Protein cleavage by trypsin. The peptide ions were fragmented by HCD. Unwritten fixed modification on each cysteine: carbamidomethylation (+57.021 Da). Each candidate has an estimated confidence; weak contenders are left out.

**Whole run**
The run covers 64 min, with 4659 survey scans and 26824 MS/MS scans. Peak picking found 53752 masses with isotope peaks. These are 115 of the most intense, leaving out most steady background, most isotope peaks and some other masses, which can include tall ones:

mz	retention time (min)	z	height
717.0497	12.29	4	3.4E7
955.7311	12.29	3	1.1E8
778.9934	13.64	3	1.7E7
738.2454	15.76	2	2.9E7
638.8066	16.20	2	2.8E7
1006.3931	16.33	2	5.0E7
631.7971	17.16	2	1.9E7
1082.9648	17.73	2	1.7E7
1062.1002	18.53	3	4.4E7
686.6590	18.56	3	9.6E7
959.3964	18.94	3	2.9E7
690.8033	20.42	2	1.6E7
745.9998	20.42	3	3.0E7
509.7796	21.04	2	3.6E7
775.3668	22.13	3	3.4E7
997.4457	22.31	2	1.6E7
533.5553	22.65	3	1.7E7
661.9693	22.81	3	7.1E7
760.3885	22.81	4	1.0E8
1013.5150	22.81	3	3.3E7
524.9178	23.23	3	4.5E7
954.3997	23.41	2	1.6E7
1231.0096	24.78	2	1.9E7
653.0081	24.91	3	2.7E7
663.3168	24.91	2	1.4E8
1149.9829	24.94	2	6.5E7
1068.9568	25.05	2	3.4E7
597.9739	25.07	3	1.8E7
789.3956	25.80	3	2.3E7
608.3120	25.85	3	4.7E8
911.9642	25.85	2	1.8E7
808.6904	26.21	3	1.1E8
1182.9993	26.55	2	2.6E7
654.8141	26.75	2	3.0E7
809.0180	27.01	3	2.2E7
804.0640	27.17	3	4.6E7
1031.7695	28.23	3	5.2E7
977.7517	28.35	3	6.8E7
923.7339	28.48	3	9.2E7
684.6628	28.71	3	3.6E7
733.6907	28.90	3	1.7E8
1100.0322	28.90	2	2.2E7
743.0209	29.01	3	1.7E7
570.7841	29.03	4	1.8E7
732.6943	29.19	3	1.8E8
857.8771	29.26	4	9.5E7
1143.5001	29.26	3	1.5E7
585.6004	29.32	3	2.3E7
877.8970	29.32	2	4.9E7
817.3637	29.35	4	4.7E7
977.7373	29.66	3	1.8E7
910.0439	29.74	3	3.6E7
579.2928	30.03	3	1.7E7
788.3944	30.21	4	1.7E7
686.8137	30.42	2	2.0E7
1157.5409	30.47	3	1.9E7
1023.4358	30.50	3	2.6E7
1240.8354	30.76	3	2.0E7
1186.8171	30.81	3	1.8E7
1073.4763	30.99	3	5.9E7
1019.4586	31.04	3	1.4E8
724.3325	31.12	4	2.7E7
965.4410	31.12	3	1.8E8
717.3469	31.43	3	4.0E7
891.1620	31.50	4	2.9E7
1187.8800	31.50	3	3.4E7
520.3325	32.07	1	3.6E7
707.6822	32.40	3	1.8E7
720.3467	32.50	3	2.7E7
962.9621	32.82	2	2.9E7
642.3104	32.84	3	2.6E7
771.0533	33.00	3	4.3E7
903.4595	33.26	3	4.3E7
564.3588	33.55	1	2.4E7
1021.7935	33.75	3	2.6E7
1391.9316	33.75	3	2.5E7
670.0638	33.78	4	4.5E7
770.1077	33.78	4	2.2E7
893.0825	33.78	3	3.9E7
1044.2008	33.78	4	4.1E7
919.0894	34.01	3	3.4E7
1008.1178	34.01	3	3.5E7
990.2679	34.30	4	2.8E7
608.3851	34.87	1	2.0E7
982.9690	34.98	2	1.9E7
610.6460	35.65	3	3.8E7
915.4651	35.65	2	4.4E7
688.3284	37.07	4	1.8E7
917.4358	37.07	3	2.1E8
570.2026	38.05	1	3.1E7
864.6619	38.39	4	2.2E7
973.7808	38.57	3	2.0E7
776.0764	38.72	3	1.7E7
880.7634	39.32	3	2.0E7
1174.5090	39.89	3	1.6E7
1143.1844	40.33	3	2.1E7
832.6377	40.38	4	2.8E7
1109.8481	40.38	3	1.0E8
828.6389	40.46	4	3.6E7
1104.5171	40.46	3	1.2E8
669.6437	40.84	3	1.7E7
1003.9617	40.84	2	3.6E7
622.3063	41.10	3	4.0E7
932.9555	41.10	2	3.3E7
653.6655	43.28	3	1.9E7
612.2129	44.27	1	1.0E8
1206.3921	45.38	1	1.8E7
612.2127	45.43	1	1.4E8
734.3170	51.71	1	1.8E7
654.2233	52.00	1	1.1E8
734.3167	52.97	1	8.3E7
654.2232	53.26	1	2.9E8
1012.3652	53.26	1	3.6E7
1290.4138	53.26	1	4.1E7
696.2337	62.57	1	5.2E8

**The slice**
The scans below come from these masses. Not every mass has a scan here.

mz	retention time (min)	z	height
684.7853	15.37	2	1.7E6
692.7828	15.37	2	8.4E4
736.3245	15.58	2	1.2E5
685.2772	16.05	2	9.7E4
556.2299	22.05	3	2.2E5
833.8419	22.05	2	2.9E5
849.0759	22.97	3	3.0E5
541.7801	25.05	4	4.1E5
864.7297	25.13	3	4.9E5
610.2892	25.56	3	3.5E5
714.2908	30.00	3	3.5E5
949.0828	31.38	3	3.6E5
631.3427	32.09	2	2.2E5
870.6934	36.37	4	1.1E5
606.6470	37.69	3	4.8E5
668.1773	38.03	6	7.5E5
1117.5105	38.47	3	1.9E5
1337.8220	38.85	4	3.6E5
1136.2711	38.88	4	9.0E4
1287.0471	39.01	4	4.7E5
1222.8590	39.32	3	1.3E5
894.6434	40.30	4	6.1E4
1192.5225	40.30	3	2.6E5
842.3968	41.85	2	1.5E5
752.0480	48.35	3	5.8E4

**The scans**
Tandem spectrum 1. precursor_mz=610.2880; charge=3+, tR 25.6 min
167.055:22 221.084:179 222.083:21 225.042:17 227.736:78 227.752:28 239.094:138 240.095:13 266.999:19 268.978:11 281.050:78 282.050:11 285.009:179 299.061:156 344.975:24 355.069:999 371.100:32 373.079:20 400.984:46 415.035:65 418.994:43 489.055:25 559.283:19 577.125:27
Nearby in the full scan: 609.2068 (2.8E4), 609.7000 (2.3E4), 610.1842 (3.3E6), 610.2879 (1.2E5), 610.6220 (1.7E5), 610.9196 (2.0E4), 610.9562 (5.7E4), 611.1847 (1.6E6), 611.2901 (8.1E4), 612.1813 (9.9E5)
Peptide: QSPGPCGSEVATVPETGR
Confidence in the match: 0.60
Other contenders: something else, 0.40
Peak labels:
y5: 559.283

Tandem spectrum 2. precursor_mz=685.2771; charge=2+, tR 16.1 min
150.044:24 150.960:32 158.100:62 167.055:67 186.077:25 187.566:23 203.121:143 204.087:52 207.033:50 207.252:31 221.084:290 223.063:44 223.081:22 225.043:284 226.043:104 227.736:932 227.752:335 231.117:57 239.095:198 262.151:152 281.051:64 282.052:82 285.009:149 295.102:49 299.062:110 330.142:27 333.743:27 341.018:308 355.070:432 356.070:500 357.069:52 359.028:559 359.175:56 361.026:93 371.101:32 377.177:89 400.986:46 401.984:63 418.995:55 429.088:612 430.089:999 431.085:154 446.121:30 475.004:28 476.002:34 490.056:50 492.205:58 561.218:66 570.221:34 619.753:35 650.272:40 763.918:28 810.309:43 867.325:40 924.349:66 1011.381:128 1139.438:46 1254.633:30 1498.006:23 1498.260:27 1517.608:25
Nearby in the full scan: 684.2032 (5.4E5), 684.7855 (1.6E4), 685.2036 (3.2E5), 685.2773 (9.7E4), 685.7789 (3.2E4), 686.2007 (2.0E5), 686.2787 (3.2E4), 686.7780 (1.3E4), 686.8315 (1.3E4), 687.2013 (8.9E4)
Peptide: MVQSGGCSAN[Deamidated]DSR
Confidence in the match: 0.90
Peak labels:
y2: 262.151
y3: 377.177
y4: 492.205
y6: 650.272
y7: 810.309
y8: 867.325
y9: 924.349
y10: 1011.381
y11: 1139.438
y11^2: 570.221
y12^2: 619.753
b2: 231.117
b3: 359.175
y11-18^2: 561.218
a2: 203.121

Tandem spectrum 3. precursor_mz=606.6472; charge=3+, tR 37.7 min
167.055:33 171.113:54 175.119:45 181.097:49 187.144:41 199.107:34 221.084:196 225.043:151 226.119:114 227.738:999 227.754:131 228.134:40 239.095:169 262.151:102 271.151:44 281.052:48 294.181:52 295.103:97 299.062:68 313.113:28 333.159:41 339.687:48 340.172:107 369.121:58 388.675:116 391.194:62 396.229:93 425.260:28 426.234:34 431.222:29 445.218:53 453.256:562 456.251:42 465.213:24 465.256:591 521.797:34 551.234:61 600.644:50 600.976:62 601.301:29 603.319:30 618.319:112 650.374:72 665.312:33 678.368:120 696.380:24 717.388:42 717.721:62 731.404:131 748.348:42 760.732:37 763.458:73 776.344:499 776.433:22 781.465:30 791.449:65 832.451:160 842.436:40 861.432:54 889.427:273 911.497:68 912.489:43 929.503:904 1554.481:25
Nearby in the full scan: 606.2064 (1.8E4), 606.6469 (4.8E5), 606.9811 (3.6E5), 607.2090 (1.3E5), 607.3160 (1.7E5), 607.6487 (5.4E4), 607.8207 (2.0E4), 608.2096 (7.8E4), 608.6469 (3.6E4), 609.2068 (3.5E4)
Peptide: NRCLTMLSDIQPLEK
Confidence in the match: 0.55
Other contenders: something else, 0.45
Peak labels:
y8: 929.503
y8^2: 465.256
y9^2: 521.797
b2: 271.151
b6: 776.344
b6^2: 388.675
b7: 889.427
b7^2: 445.218
y8-18: 911.497
y8-18^2: 456.251
a7: 861.432
parent-18^3: 600.644
parent-17^3: 600.976

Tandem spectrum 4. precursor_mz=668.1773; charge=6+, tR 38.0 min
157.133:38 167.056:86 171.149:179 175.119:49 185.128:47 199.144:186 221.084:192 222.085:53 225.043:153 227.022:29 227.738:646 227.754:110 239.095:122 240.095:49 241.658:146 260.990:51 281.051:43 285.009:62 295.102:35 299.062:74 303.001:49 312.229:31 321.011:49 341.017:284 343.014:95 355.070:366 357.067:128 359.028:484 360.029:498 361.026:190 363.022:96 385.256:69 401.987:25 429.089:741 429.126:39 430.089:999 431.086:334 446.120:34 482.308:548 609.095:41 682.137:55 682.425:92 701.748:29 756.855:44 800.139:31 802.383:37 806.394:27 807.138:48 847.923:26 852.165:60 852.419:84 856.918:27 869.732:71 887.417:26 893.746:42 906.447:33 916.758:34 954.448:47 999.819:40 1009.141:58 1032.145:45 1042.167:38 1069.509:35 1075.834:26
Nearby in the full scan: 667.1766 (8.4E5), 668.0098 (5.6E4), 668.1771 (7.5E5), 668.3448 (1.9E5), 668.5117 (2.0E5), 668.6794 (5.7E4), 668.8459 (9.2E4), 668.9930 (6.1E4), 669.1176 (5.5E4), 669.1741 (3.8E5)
Peptide: VVLAETTNAHATLTGLHYYHQDWSHAAAYVTVPPLR at M+1
Confidence in the match: 0.60
Other contenders: something else, 0.40
Peak labels:
y1: 175.119
y3: 385.256
y4: 482.308
y4^2: 241.658
y6: 682.425
b2: 199.144
b3: 312.229
a2: 171.149

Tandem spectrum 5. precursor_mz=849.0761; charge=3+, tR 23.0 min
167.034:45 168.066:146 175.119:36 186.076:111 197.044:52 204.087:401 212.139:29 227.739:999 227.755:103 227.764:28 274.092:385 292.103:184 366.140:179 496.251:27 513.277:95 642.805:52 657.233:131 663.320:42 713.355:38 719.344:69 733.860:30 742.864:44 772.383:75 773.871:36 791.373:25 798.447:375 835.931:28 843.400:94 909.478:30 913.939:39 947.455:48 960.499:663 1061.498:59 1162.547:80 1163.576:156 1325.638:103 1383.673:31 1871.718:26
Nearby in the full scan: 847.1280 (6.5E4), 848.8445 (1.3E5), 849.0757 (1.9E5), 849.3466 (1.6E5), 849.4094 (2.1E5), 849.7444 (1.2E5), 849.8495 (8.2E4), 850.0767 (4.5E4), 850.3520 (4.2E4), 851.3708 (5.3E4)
Peptide: TGTKPSAEPQSEAVTNVESQNTNR
Confidence in the match: 0.90
Peak labels:
y1: 175.119
y6: 719.344
y8: 947.455
y9: 1061.498
y10: 1162.547
b8: 772.383
b13^2: 642.805
b14: 1383.673
b15^2: 742.864
b18^2: 913.939
b15-18^2: 733.860
b16-17^2: 791.373
parent-17^3: 843.400

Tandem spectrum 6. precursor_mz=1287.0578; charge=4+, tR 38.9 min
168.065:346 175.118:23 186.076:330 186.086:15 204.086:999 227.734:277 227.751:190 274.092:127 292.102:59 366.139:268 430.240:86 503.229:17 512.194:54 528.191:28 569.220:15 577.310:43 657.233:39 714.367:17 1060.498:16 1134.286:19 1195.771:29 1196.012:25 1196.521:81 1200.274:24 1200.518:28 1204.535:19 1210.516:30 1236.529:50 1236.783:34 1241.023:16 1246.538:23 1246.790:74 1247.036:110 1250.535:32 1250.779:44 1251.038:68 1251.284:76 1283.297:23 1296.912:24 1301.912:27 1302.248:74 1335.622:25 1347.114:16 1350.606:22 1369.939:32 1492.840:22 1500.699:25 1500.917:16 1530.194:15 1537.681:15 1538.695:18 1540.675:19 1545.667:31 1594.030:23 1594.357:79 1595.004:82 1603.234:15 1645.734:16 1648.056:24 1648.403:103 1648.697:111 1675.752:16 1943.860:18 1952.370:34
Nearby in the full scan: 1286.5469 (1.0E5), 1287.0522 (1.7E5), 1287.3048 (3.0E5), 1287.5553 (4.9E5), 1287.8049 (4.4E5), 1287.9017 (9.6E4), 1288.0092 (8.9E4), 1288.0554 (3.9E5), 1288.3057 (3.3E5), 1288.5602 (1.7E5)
Peptide: VSMGQNGDLYFANVLTSDNHSDYICNAHFPGTR with an N-glycan of about 1445 Da, composition not settled
Confidence in the match: 0.90
Peak labels:
y1: 175.118
y4: 430.240
y5: 577.310
y6: 714.367
y11: 1335.622
y13: 1537.681
b5: 503.229
HexNAc-2H2O: 168.065
HexNAc-H2O: 186.076
HexNAc: 204.086
HexHexNAc: 366.139
HexHexNAcFuc: 512.194
Hex2HexNAc: 528.191
Y1^3: 1301.912
Y1+Fuc^3: 1350.606
Y1^2: 1952.370
internal-GQ: 186.086
Y1^3 iso1: 1302.248
y13 iso1: 1538.695

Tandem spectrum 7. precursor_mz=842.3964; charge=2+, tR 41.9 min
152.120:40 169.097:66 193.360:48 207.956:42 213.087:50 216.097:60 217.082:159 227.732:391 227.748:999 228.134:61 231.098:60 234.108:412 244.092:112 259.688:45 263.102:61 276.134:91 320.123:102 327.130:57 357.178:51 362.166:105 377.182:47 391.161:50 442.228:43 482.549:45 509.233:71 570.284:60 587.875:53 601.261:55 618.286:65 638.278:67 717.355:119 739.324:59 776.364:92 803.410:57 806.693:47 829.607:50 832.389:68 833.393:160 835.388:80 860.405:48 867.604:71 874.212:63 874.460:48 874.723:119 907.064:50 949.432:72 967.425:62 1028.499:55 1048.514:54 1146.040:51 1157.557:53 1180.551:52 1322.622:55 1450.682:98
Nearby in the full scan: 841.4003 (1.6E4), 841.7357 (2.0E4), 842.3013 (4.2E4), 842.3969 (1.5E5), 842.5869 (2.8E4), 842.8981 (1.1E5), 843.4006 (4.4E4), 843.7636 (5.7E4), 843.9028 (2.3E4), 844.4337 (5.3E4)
Peptide: FDGALNVDLTEFQTN
Confidence in the match: 0.99
Peak labels:
y2: 234.108
y3: 362.166
y4: 509.233
y5: 638.278
y6: 739.324
y8: 967.425
y10: 1180.551
b2: 263.102
b3: 320.123
b4: 391.161
b6: 618.286
b7: 717.355
b8: 832.389
b12: 1322.622
b13: 1450.682
y2-18: 216.097
y2-17: 217.082
y7-17: 835.388
y8-18: 949.432
b6-17: 601.261
b10-18: 1028.499
parent-18^2: 833.393
internal-TE-18: 213.087
internal-LN: 228.134
internal-TE: 231.098
internal-DGA: 244.092
internal-FQ: 276.134
internal-DGAL: 357.178
internal-FQT: 377.182
internal-LNVD: 442.228

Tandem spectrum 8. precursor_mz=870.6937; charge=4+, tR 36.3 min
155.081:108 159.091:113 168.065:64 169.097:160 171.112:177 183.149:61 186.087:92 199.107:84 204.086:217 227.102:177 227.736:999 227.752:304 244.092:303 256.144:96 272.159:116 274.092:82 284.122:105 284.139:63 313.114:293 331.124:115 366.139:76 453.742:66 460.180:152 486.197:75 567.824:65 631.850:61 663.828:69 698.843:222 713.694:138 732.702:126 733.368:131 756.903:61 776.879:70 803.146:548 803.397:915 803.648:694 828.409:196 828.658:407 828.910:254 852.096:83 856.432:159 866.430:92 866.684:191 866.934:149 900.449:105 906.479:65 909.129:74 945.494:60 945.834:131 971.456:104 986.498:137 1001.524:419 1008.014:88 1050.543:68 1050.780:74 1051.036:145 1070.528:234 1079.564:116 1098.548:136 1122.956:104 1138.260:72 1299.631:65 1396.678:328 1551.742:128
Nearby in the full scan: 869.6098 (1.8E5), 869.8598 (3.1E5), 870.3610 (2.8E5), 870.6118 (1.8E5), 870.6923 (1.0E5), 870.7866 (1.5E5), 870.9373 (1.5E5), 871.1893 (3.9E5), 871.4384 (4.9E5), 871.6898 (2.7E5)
Peptide: DQSFPAPAPTPLKDPGPVIPEPEKDGAPMVPER
Confidence in the match: 0.90
Peak labels:
y8: 856.432
y9: 971.456
y14: 1551.742
y19^2: 1008.014
y27^3: 945.494
y29^3: 1001.524
y30^3: 1050.543
y31^3: 1079.564
b2: 244.092
b3: 331.124
b14^2: 733.368
b3-18: 313.114
b4-18: 460.180
parent-17^4: 866.430
parent-17^4 iso1: 866.684
parent-17^4 iso2: 866.934
y27^3 iso1: 945.834

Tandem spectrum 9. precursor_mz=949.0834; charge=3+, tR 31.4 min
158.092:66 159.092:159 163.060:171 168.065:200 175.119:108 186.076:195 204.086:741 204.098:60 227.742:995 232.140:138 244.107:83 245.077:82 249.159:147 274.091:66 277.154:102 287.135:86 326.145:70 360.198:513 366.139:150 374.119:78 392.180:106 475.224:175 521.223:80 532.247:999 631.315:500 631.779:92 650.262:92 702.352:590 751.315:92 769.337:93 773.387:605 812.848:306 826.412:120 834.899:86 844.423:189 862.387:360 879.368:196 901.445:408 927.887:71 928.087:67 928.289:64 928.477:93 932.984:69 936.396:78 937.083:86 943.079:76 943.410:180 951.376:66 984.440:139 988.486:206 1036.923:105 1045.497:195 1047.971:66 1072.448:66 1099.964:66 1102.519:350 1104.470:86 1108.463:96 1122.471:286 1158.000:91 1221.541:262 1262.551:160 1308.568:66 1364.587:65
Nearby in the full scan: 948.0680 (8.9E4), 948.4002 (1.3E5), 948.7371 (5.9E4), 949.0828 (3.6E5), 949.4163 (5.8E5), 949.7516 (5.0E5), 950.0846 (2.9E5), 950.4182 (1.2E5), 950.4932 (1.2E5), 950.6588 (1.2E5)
Peptide: LYDEETQGWVSSSTCGGSGAAAVGDQGR
Confidence in the match: 0.99
Peak labels:
y1: 175.119
y2: 232.140
y3: 360.198
y4: 475.224
y5: 532.247
y6: 631.315
y7: 702.352
y8: 773.387
y9: 844.423
y10: 901.445
y11: 988.486
y12: 1045.497
y13: 1102.519
y14: 1262.551
y14^2: 631.779
y17^2: 769.337
y18^2: 812.848
y19^2: 862.387
y22^2: 1047.971
b2: 277.154
b3: 392.180
b4: 521.223
b5: 650.262
b6: 751.315
b7: 879.368
b8: 936.396
b9: 1122.471
b10: 1221.541
b11: 1308.568
y1-17: 158.092
y9-18: 826.412
b9-18: 1104.470
a2: 249.159
parent-18^3: 943.079
parent-17^3: 943.410
internal-GW: 244.107
internal-DE: 245.077
internal-TQG: 287.135
internal-DEE: 374.119
imm W: 159.092

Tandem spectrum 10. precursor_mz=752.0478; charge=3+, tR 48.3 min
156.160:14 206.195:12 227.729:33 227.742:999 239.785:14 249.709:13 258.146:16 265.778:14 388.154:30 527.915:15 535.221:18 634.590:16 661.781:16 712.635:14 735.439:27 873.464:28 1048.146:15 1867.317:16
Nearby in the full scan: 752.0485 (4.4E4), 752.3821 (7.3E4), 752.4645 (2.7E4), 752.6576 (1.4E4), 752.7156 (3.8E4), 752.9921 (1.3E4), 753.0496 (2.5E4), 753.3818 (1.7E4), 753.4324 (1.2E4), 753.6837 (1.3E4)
Peptide: [Acetyl]-MDVFMKGLSMAKEGVVAAAEK
Confidence in the match: 0.60
Other contenders: something else, 0.40
Peak labels:
y9: 873.464
b3: 388.154
b4: 535.221
y2-18: 258.146

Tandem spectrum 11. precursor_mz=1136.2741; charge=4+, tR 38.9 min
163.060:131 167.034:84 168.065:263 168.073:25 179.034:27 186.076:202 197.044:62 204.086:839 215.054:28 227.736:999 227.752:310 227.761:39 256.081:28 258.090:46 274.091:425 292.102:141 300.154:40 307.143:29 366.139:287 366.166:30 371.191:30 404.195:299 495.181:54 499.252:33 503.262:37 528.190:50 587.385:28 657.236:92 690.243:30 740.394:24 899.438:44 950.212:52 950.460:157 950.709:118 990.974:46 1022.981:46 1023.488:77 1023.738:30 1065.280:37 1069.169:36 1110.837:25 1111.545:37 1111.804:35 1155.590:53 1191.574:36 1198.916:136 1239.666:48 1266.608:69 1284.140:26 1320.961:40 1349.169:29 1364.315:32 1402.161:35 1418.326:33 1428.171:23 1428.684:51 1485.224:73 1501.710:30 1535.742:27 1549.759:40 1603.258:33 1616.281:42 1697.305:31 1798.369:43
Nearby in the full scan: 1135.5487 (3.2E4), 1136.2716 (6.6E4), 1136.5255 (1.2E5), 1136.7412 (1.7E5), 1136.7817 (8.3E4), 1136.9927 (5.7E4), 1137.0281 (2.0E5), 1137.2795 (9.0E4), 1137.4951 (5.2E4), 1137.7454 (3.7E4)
Peptide: unassigned

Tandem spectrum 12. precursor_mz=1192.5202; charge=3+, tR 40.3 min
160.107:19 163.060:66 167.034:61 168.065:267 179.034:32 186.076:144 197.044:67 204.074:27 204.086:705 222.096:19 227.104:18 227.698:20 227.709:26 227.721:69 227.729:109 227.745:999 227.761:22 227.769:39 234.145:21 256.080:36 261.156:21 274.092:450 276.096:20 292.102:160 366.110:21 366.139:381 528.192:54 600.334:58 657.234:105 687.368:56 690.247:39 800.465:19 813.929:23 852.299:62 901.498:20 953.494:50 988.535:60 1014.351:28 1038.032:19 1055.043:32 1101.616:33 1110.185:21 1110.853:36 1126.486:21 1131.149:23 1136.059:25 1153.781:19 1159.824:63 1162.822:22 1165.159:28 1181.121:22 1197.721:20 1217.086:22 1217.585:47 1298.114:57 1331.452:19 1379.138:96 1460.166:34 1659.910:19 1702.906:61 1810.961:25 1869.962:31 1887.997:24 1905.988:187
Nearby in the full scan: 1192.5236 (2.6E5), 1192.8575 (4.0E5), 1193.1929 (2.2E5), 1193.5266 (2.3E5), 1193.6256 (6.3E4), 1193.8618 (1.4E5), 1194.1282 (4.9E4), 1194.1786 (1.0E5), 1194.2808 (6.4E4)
Peptide: N[Glycan:HexNAc3Hex6NeuAc1]CTLLLSTLSPELGGK
Confidence in the match: 0.90
Peak labels:
y3: 261.156
y6: 600.334
y7: 687.368
y8: 800.465
y9: 901.498
y10: 988.535
y11: 1101.616
HexNAc-2H2O: 168.065
HexNAc-H2O: 186.076
HexNAc: 204.086
NeuAc-H2O: 274.092
NeuAc: 292.102
HexHexNAc: 366.139
Hex2HexNAc: 528.192
HexHexNAcNeuAc: 657.234
Y1^2: 953.494
Y2^2: 1055.043
Y3^2: 1136.059
Y4^2: 1217.086
Y5^2: 1298.114
Y0: 1702.906
Y1: 1905.988
internal-PE: 227.104
Y4^2 iso1: 1217.585

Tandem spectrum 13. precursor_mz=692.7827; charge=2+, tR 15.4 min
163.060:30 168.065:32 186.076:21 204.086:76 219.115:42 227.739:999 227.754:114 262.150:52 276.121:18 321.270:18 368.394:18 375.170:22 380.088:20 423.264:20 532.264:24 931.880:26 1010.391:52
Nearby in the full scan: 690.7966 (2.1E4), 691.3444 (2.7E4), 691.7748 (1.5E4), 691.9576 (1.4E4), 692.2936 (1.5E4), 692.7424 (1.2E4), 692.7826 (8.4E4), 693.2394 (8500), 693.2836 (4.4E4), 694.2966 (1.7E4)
Peptide: M[Oxidation]VQSGGCSANDSR
Confidence in the match: 0.60
Other contenders: something else, 0.40
Peak labels:
y2: 262.150
y10: 1010.391
b3: 375.170
a2: 219.115

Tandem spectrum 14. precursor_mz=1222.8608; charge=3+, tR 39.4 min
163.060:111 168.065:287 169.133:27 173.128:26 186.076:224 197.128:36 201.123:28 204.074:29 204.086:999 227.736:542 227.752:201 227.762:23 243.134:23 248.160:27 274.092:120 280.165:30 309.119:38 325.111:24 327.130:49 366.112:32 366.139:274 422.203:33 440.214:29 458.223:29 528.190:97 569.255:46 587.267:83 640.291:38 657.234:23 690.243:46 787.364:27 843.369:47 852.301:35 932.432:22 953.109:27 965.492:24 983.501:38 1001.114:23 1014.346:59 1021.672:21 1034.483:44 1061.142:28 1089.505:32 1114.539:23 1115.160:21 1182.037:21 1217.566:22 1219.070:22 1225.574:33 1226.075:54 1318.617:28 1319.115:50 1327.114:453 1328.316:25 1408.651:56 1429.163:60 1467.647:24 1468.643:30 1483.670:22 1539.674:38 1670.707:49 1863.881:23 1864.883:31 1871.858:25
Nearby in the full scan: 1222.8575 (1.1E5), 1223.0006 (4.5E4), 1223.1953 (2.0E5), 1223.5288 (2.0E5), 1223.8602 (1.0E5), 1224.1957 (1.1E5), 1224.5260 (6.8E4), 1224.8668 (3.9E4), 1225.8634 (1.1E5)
Peptide: EAGSLEPVTVMGTEYVFYNDTK, glycosylated (about 1216 Da of glycan, composition uncertain)
Confidence in the match: 0.90
Peak labels:
y2: 248.160
y5: 640.291
y6: 787.364
y12: 1467.647
y16: 1863.881
b5: 458.223
b6: 587.267
b10: 983.501
b11: 1114.539
b4-18: 327.130
b5-18: 440.214
b6-18: 569.255
b10-18: 965.492
HexNAc-2H2O: 168.065
HexNAc-H2O: 186.076
HexNAc: 204.086
HexHexNAc: 366.139
Hex2HexNAc: 528.190
Y0^2: 1225.574
Y1^2: 1327.114
internal-PV-28: 169.133
internal-SL-28: 173.128
internal-PV: 197.128
internal-SL: 201.123
internal-LE: 243.134
Y0^2 iso1: 1226.075
y12 iso1: 1468.643
y16 iso1: 1864.883

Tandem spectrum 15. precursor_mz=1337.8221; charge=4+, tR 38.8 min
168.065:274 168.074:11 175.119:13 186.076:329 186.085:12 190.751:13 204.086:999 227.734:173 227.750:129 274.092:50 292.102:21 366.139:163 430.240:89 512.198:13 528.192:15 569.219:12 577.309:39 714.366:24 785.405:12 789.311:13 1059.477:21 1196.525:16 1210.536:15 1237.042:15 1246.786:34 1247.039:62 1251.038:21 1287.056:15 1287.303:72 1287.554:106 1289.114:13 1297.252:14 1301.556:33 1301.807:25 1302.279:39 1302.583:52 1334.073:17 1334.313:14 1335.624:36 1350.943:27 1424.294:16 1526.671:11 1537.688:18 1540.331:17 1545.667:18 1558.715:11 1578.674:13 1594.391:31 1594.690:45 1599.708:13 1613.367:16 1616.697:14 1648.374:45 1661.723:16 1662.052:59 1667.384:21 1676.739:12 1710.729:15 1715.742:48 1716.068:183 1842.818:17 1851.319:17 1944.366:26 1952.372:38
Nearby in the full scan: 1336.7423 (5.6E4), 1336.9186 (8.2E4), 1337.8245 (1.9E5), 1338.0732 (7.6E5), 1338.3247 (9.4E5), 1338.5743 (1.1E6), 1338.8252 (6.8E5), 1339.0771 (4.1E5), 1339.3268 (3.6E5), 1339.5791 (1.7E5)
Peptide: unidentified

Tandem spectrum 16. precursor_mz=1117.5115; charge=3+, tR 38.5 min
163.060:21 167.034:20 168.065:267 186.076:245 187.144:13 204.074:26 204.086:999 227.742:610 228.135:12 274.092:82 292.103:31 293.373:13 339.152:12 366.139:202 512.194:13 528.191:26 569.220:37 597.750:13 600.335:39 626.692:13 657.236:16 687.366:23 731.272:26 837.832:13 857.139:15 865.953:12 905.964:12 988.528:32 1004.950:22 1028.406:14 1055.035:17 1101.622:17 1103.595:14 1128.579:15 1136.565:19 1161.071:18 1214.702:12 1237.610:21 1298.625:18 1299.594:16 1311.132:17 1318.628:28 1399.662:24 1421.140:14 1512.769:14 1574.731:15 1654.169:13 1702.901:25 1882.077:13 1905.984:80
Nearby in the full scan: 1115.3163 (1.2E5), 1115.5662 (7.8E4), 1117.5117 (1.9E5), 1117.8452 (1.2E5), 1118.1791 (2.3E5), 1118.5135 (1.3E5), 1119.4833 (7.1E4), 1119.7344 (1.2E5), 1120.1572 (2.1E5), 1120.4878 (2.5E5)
Peptide: NCTLLLSTLSPELGGK carrying about 1648 Da of N-glycan of unsettled composition
Confidence in the match: 0.90
Peak labels:
y6: 600.335
y7: 687.366
y10: 988.528
y11: 1101.622
y12: 1214.702
b10: 1103.595
HexNAc-2H2O: 168.065
HexNAc-H2O: 186.076
HexNAc: 204.086
HexHexNAc: 366.139
HexHexNAcFuc: 512.194
Hex2HexNAc: 528.191
Y2^2: 1055.035
Y0: 1702.901
Y1: 1905.984
internal-LGG: 228.135

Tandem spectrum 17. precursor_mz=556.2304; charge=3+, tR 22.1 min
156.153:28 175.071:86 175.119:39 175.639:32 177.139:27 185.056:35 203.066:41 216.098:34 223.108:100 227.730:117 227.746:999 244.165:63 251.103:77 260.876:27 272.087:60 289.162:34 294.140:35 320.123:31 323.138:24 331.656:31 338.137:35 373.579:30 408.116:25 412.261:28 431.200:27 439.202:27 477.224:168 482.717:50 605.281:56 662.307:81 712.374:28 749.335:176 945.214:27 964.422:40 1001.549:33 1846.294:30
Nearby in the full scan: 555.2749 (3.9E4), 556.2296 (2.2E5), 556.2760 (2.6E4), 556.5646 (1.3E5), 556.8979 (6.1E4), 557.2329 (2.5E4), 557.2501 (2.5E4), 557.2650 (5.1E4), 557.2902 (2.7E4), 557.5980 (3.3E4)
Peptide: DSSYSYSQSGQGMNR
Confidence in the match: 0.99
Peak labels:
y1: 175.119
y2: 289.162
y4: 477.224
y5: 605.281
y6: 662.307
y6^2: 331.656
y7: 749.335
y8^2: 439.202
y9: 964.422
y9^2: 482.717
b2: 203.066
y6-17^2: 323.138
b2-18: 185.056
b3-18: 272.087
a2: 175.071
internal-SSY-18: 320.123
internal-SSY: 338.137

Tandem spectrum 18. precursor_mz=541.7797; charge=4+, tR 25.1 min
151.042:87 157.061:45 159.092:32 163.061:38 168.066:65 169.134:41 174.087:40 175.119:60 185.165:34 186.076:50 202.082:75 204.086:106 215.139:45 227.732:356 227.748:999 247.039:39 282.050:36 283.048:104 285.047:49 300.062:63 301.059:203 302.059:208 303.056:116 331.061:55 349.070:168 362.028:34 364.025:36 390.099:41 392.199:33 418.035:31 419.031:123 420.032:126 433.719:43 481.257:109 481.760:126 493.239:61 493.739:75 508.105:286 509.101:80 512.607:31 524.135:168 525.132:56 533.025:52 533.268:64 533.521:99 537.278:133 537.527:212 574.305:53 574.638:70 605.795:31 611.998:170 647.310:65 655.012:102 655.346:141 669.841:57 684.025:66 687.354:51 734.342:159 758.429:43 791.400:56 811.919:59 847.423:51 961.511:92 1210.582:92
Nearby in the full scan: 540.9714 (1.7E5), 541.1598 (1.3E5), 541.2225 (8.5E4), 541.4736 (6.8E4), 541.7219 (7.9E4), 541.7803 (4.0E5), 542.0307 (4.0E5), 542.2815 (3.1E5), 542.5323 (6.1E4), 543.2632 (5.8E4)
Peptide: NSELVSPVKPEHLSSGQAER
Confidence in the match: 0.99
Peak labels:
y1: 175.119
y6: 647.310
y7: 734.342
y8: 847.423
y11: 1210.582
y11^2: 605.795
y12^2: 669.841
y16^3: 574.305
y17^3: 611.998
y18^3: 655.012
y19^3: 684.025
b2: 202.082
a2: 174.087
parent-18^4: 537.278
parent-17^4: 537.527
y16^3 iso1: 574.638
y18^3 iso1: 655.346

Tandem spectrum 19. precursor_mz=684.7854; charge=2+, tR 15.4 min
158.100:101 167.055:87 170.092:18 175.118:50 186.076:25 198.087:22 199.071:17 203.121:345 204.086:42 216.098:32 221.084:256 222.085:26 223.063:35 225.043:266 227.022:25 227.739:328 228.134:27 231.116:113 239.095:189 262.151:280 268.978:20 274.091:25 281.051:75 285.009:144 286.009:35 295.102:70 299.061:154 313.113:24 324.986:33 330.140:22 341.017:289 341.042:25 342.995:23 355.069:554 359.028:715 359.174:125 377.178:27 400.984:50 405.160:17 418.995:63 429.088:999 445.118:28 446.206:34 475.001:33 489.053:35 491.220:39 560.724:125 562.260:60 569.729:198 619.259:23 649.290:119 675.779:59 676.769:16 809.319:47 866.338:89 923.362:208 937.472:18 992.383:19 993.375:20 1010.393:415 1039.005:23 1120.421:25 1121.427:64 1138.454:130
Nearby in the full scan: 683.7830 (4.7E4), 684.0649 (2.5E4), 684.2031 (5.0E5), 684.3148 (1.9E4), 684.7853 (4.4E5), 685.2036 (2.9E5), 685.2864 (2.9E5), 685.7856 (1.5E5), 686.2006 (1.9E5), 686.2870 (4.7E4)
Against scan 2, the neutral mass is about 0.98 Da lighter. The peaks in common include that scan's b2, b3, y2 and y3. Moved by the same mass: scan 2's y4 to 491.220, y6 to 649.290, y7 to 809.319, y8 to 866.338, y9 to 923.362.
Peptide: MVQSGGCSANDSR
Confidence in the match: 0.99
Peak labels:
y1: 175.118
y2: 262.151
y3: 377.178
y4: 491.220
y5: 562.260
y6: 649.290
y7: 809.319
y7^2: 405.160
y8: 866.338
y9: 923.362
y10: 1010.393
y11: 1138.454
y11^2: 569.729
y12^2: 619.259
b2: 231.116
b3: 359.174
b4: 446.206
b10: 992.383
y10-17: 993.375
y11-17: 1121.427
y11-18^2: 560.724
a2: 203.121
parent-18^2: 675.779
internal-QSGG: 330.140

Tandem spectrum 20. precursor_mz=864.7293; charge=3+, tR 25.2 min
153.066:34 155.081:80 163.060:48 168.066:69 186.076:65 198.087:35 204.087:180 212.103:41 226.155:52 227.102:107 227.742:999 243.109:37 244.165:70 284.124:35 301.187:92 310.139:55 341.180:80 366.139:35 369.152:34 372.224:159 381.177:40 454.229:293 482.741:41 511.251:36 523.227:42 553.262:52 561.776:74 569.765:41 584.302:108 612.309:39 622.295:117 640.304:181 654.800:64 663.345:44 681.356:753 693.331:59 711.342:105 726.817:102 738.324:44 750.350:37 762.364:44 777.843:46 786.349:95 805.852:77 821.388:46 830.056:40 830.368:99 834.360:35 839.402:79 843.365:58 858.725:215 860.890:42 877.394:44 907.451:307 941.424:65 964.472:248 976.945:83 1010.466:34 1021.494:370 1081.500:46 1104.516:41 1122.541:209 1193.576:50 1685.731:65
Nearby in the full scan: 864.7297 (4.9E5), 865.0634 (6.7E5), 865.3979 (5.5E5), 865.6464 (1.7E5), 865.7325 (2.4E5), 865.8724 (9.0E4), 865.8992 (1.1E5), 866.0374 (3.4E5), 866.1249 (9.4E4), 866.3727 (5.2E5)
Peptide: AGGGSGPGVAGAGNAGCTATGGPEPPDAGPK
Confidence in the match: 0.99
Peak labels:
y2: 244.165
y3: 301.187
y4: 372.224
y6: 584.302
y7: 681.356
y7^2: 341.180
y9: 907.451
y9^2: 454.229
y10: 964.472
y10^2: 482.741
y11: 1021.494
y11^2: 511.251
y12: 1122.541
y12^2: 561.776
y13: 1193.576
y19^2: 877.394
y21^2: 941.424
y22^2: 976.945
b4: 243.109
b9: 640.304
b10: 711.342
b12: 839.402
b14: 1010.466
b15: 1081.500
b22: 1685.731
y2-18: 226.155
y7-18: 663.345
y12-17^2: 553.262
b6-18: 369.152
b8-18: 523.227
b9-18: 622.295
b10-18: 693.331
b11-18: 750.350
b12-18: 821.388
a9: 612.309
parent-18^3: 858.725
internal-GP: 155.081
internal-GPG: 212.103
internal-PE: 227.102
internal-GPE: 284.124
internal-PPD: 310.139
internal-GPEP: 381.177

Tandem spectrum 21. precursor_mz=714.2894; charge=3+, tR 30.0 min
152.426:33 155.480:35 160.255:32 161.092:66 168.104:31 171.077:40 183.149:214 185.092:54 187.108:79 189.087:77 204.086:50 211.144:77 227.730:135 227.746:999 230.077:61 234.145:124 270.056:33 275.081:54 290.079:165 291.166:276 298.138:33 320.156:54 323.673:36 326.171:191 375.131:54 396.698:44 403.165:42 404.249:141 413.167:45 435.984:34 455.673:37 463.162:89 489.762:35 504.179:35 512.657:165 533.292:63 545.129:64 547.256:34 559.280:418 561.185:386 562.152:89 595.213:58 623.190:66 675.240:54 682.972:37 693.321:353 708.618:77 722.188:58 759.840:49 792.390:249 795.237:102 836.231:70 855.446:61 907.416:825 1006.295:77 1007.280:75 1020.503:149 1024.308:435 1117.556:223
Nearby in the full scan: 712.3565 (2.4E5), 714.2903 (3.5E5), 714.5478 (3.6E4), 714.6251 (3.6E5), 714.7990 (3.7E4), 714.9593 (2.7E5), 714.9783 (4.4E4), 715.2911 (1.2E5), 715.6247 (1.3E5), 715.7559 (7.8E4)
Peptide: STNCCGDNDPIDVCEIGSK
Confidence in the match: 0.99
Peak labels:
y2: 234.145
y3: 291.166
y4: 404.249
y5: 533.292
y6: 693.321
y7: 792.390
y7^2: 396.698
y8: 907.416
y9: 1020.503
y10: 1117.556
y10^2: 559.280
y14^2: 759.840
b2: 189.087
b4: 463.162
b5: 623.190
b7: 795.237
b9: 1024.308
b2-18: 171.077
b9-18: 1006.295
b9-17: 1007.280
a2: 161.092
parent-17^3: 708.618
internal-PI-28: 183.149
internal-PI: 211.144
internal-DN: 230.077
internal-NC: 275.081
internal-CE: 290.079
internal-DPI: 326.171
internal-DVC: 375.131
internal-CEI: 403.165
internal-DVCE: 504.179

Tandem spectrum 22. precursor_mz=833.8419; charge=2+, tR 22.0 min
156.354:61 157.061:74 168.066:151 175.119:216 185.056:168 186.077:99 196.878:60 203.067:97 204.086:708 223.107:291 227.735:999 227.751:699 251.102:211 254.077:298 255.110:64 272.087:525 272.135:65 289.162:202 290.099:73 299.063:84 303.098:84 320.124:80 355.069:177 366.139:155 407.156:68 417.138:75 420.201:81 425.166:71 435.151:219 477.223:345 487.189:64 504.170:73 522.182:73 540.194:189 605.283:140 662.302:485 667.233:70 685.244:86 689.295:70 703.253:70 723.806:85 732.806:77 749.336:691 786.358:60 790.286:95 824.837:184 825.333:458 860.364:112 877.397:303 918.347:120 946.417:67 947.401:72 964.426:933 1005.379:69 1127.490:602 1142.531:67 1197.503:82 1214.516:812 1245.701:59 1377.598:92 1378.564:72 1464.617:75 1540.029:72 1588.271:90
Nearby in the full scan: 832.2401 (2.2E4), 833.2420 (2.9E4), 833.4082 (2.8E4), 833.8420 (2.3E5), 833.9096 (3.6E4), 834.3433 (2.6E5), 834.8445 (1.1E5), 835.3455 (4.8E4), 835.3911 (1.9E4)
Same neutral mass as scan 17, at another charge and at about the same time. Shared peaks include scan 17's b2, y1, y2, y4, y5, y6, y7 and y9.
Peptide: DSSYSYSQSGQGMNR
Confidence in the match: 0.99
Peak labels:
y1: 175.119
y2: 289.162
y3: 420.201
y4: 477.223
y5: 605.283
y6: 662.302
y7: 749.336
y8: 877.397
y9: 964.426
y10: 1127.490
y11: 1214.516
y12: 1377.598
y12^2: 689.295
y13: 1464.617
y13^2: 732.806
b2: 203.067
b3: 290.099
b5: 540.194
b6: 703.253
b7: 790.286
b8: 918.347
b9: 1005.379
y2-17: 272.135
y8-17: 860.364
y9-18: 946.417
y9-17: 947.401
y11-17: 1197.503
y13-18^2: 723.806
b2-18: 185.056
b3-18: 272.087
b4-18: 435.151
b5-18: 522.182
b6-18: 685.244
parent-18^2: 824.837
parent-17^2: 825.333
internal-SY-28: 223.107
internal-SY: 251.102
internal-SSYS: 425.166

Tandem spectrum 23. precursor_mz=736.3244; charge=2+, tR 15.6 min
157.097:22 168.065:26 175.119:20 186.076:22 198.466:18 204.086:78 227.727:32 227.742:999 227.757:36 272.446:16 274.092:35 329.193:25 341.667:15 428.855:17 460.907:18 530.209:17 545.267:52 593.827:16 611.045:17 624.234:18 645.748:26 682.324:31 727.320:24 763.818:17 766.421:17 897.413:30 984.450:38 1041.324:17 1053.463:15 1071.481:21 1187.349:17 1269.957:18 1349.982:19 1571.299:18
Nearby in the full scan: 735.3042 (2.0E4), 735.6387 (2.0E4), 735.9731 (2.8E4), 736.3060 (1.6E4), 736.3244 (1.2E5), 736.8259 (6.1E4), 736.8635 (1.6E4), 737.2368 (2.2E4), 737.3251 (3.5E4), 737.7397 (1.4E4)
Peptide: GVEDSSNTHSEGPR
Confidence in the match: 0.99
Peak labels:
y1: 175.119
y3: 329.193
y5: 545.267
y6: 682.324
y8: 897.413
y9: 984.450
y10: 1071.481
b2: 157.097
y10-18: 1053.463
parent-18^2: 727.320

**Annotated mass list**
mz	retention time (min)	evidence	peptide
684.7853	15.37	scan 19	MVQSGGCSANDSR
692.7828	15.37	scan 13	M[Oxidation]VQSGGCSANDSR (uncertain)
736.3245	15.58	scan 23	GVEDSSNTHSEGPR
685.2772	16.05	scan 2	MVQSGGCSAN[Deamidated]DSR
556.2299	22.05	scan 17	DSSYSYSQSGQGMNR
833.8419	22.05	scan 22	DSSYSYSQSGQGMNR
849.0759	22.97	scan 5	TGTKPSAEPQSEAVTNVESQNTNR
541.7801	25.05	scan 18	NSELVSPVKPEHLSSGQAER
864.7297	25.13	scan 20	AGGGSGPGVAGAGNAGCTATGGPEPPDAGPK
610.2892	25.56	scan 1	QSPGPCGSEVATVPETGR (uncertain)
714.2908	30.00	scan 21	STNCCGDNDPIDVCEIGSK
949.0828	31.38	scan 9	LYDEETQGWVSSSTCGGSGAAAVGDQGR
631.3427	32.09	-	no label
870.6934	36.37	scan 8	DQSFPAPAPTPLKDPGPVIPEPEKDGAPMVPER
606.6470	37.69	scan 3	NRCLTMLSDIQPLEK (uncertain)
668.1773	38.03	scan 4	VVLAETTNAHATLTGLHYYHQDWSHAAAYVTVPPLR at M+1 (uncertain)
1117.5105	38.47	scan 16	NCTLLLSTLSPELGGK with an N-glycan of about 1648 Da, composition not settled
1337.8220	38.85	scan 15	no label
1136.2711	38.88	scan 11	no label
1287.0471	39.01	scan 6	VSMGQNGDLYFANVLTSDNHSDYICNAHFPGTR, glycosylated (about 1445 Da of glycan, composition uncertain)
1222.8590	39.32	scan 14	EAGSLEPVTVMGTEYVFYNDTK, glycosylated (about 1216 Da of glycan, composition uncertain)
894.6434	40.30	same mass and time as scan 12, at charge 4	N[Glycan:HexNAc3Hex6NeuAc1]CTLLLSTLSPELGGK
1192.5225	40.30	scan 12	N[Glycan:HexNAc3Hex6NeuAc1]CTLLLSTLSPELGGK
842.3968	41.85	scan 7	FDGALNVDLTEFQTN
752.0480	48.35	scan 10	[Acetyl]-MDVFMKGLSMAKEGVVAAAEK (uncertain)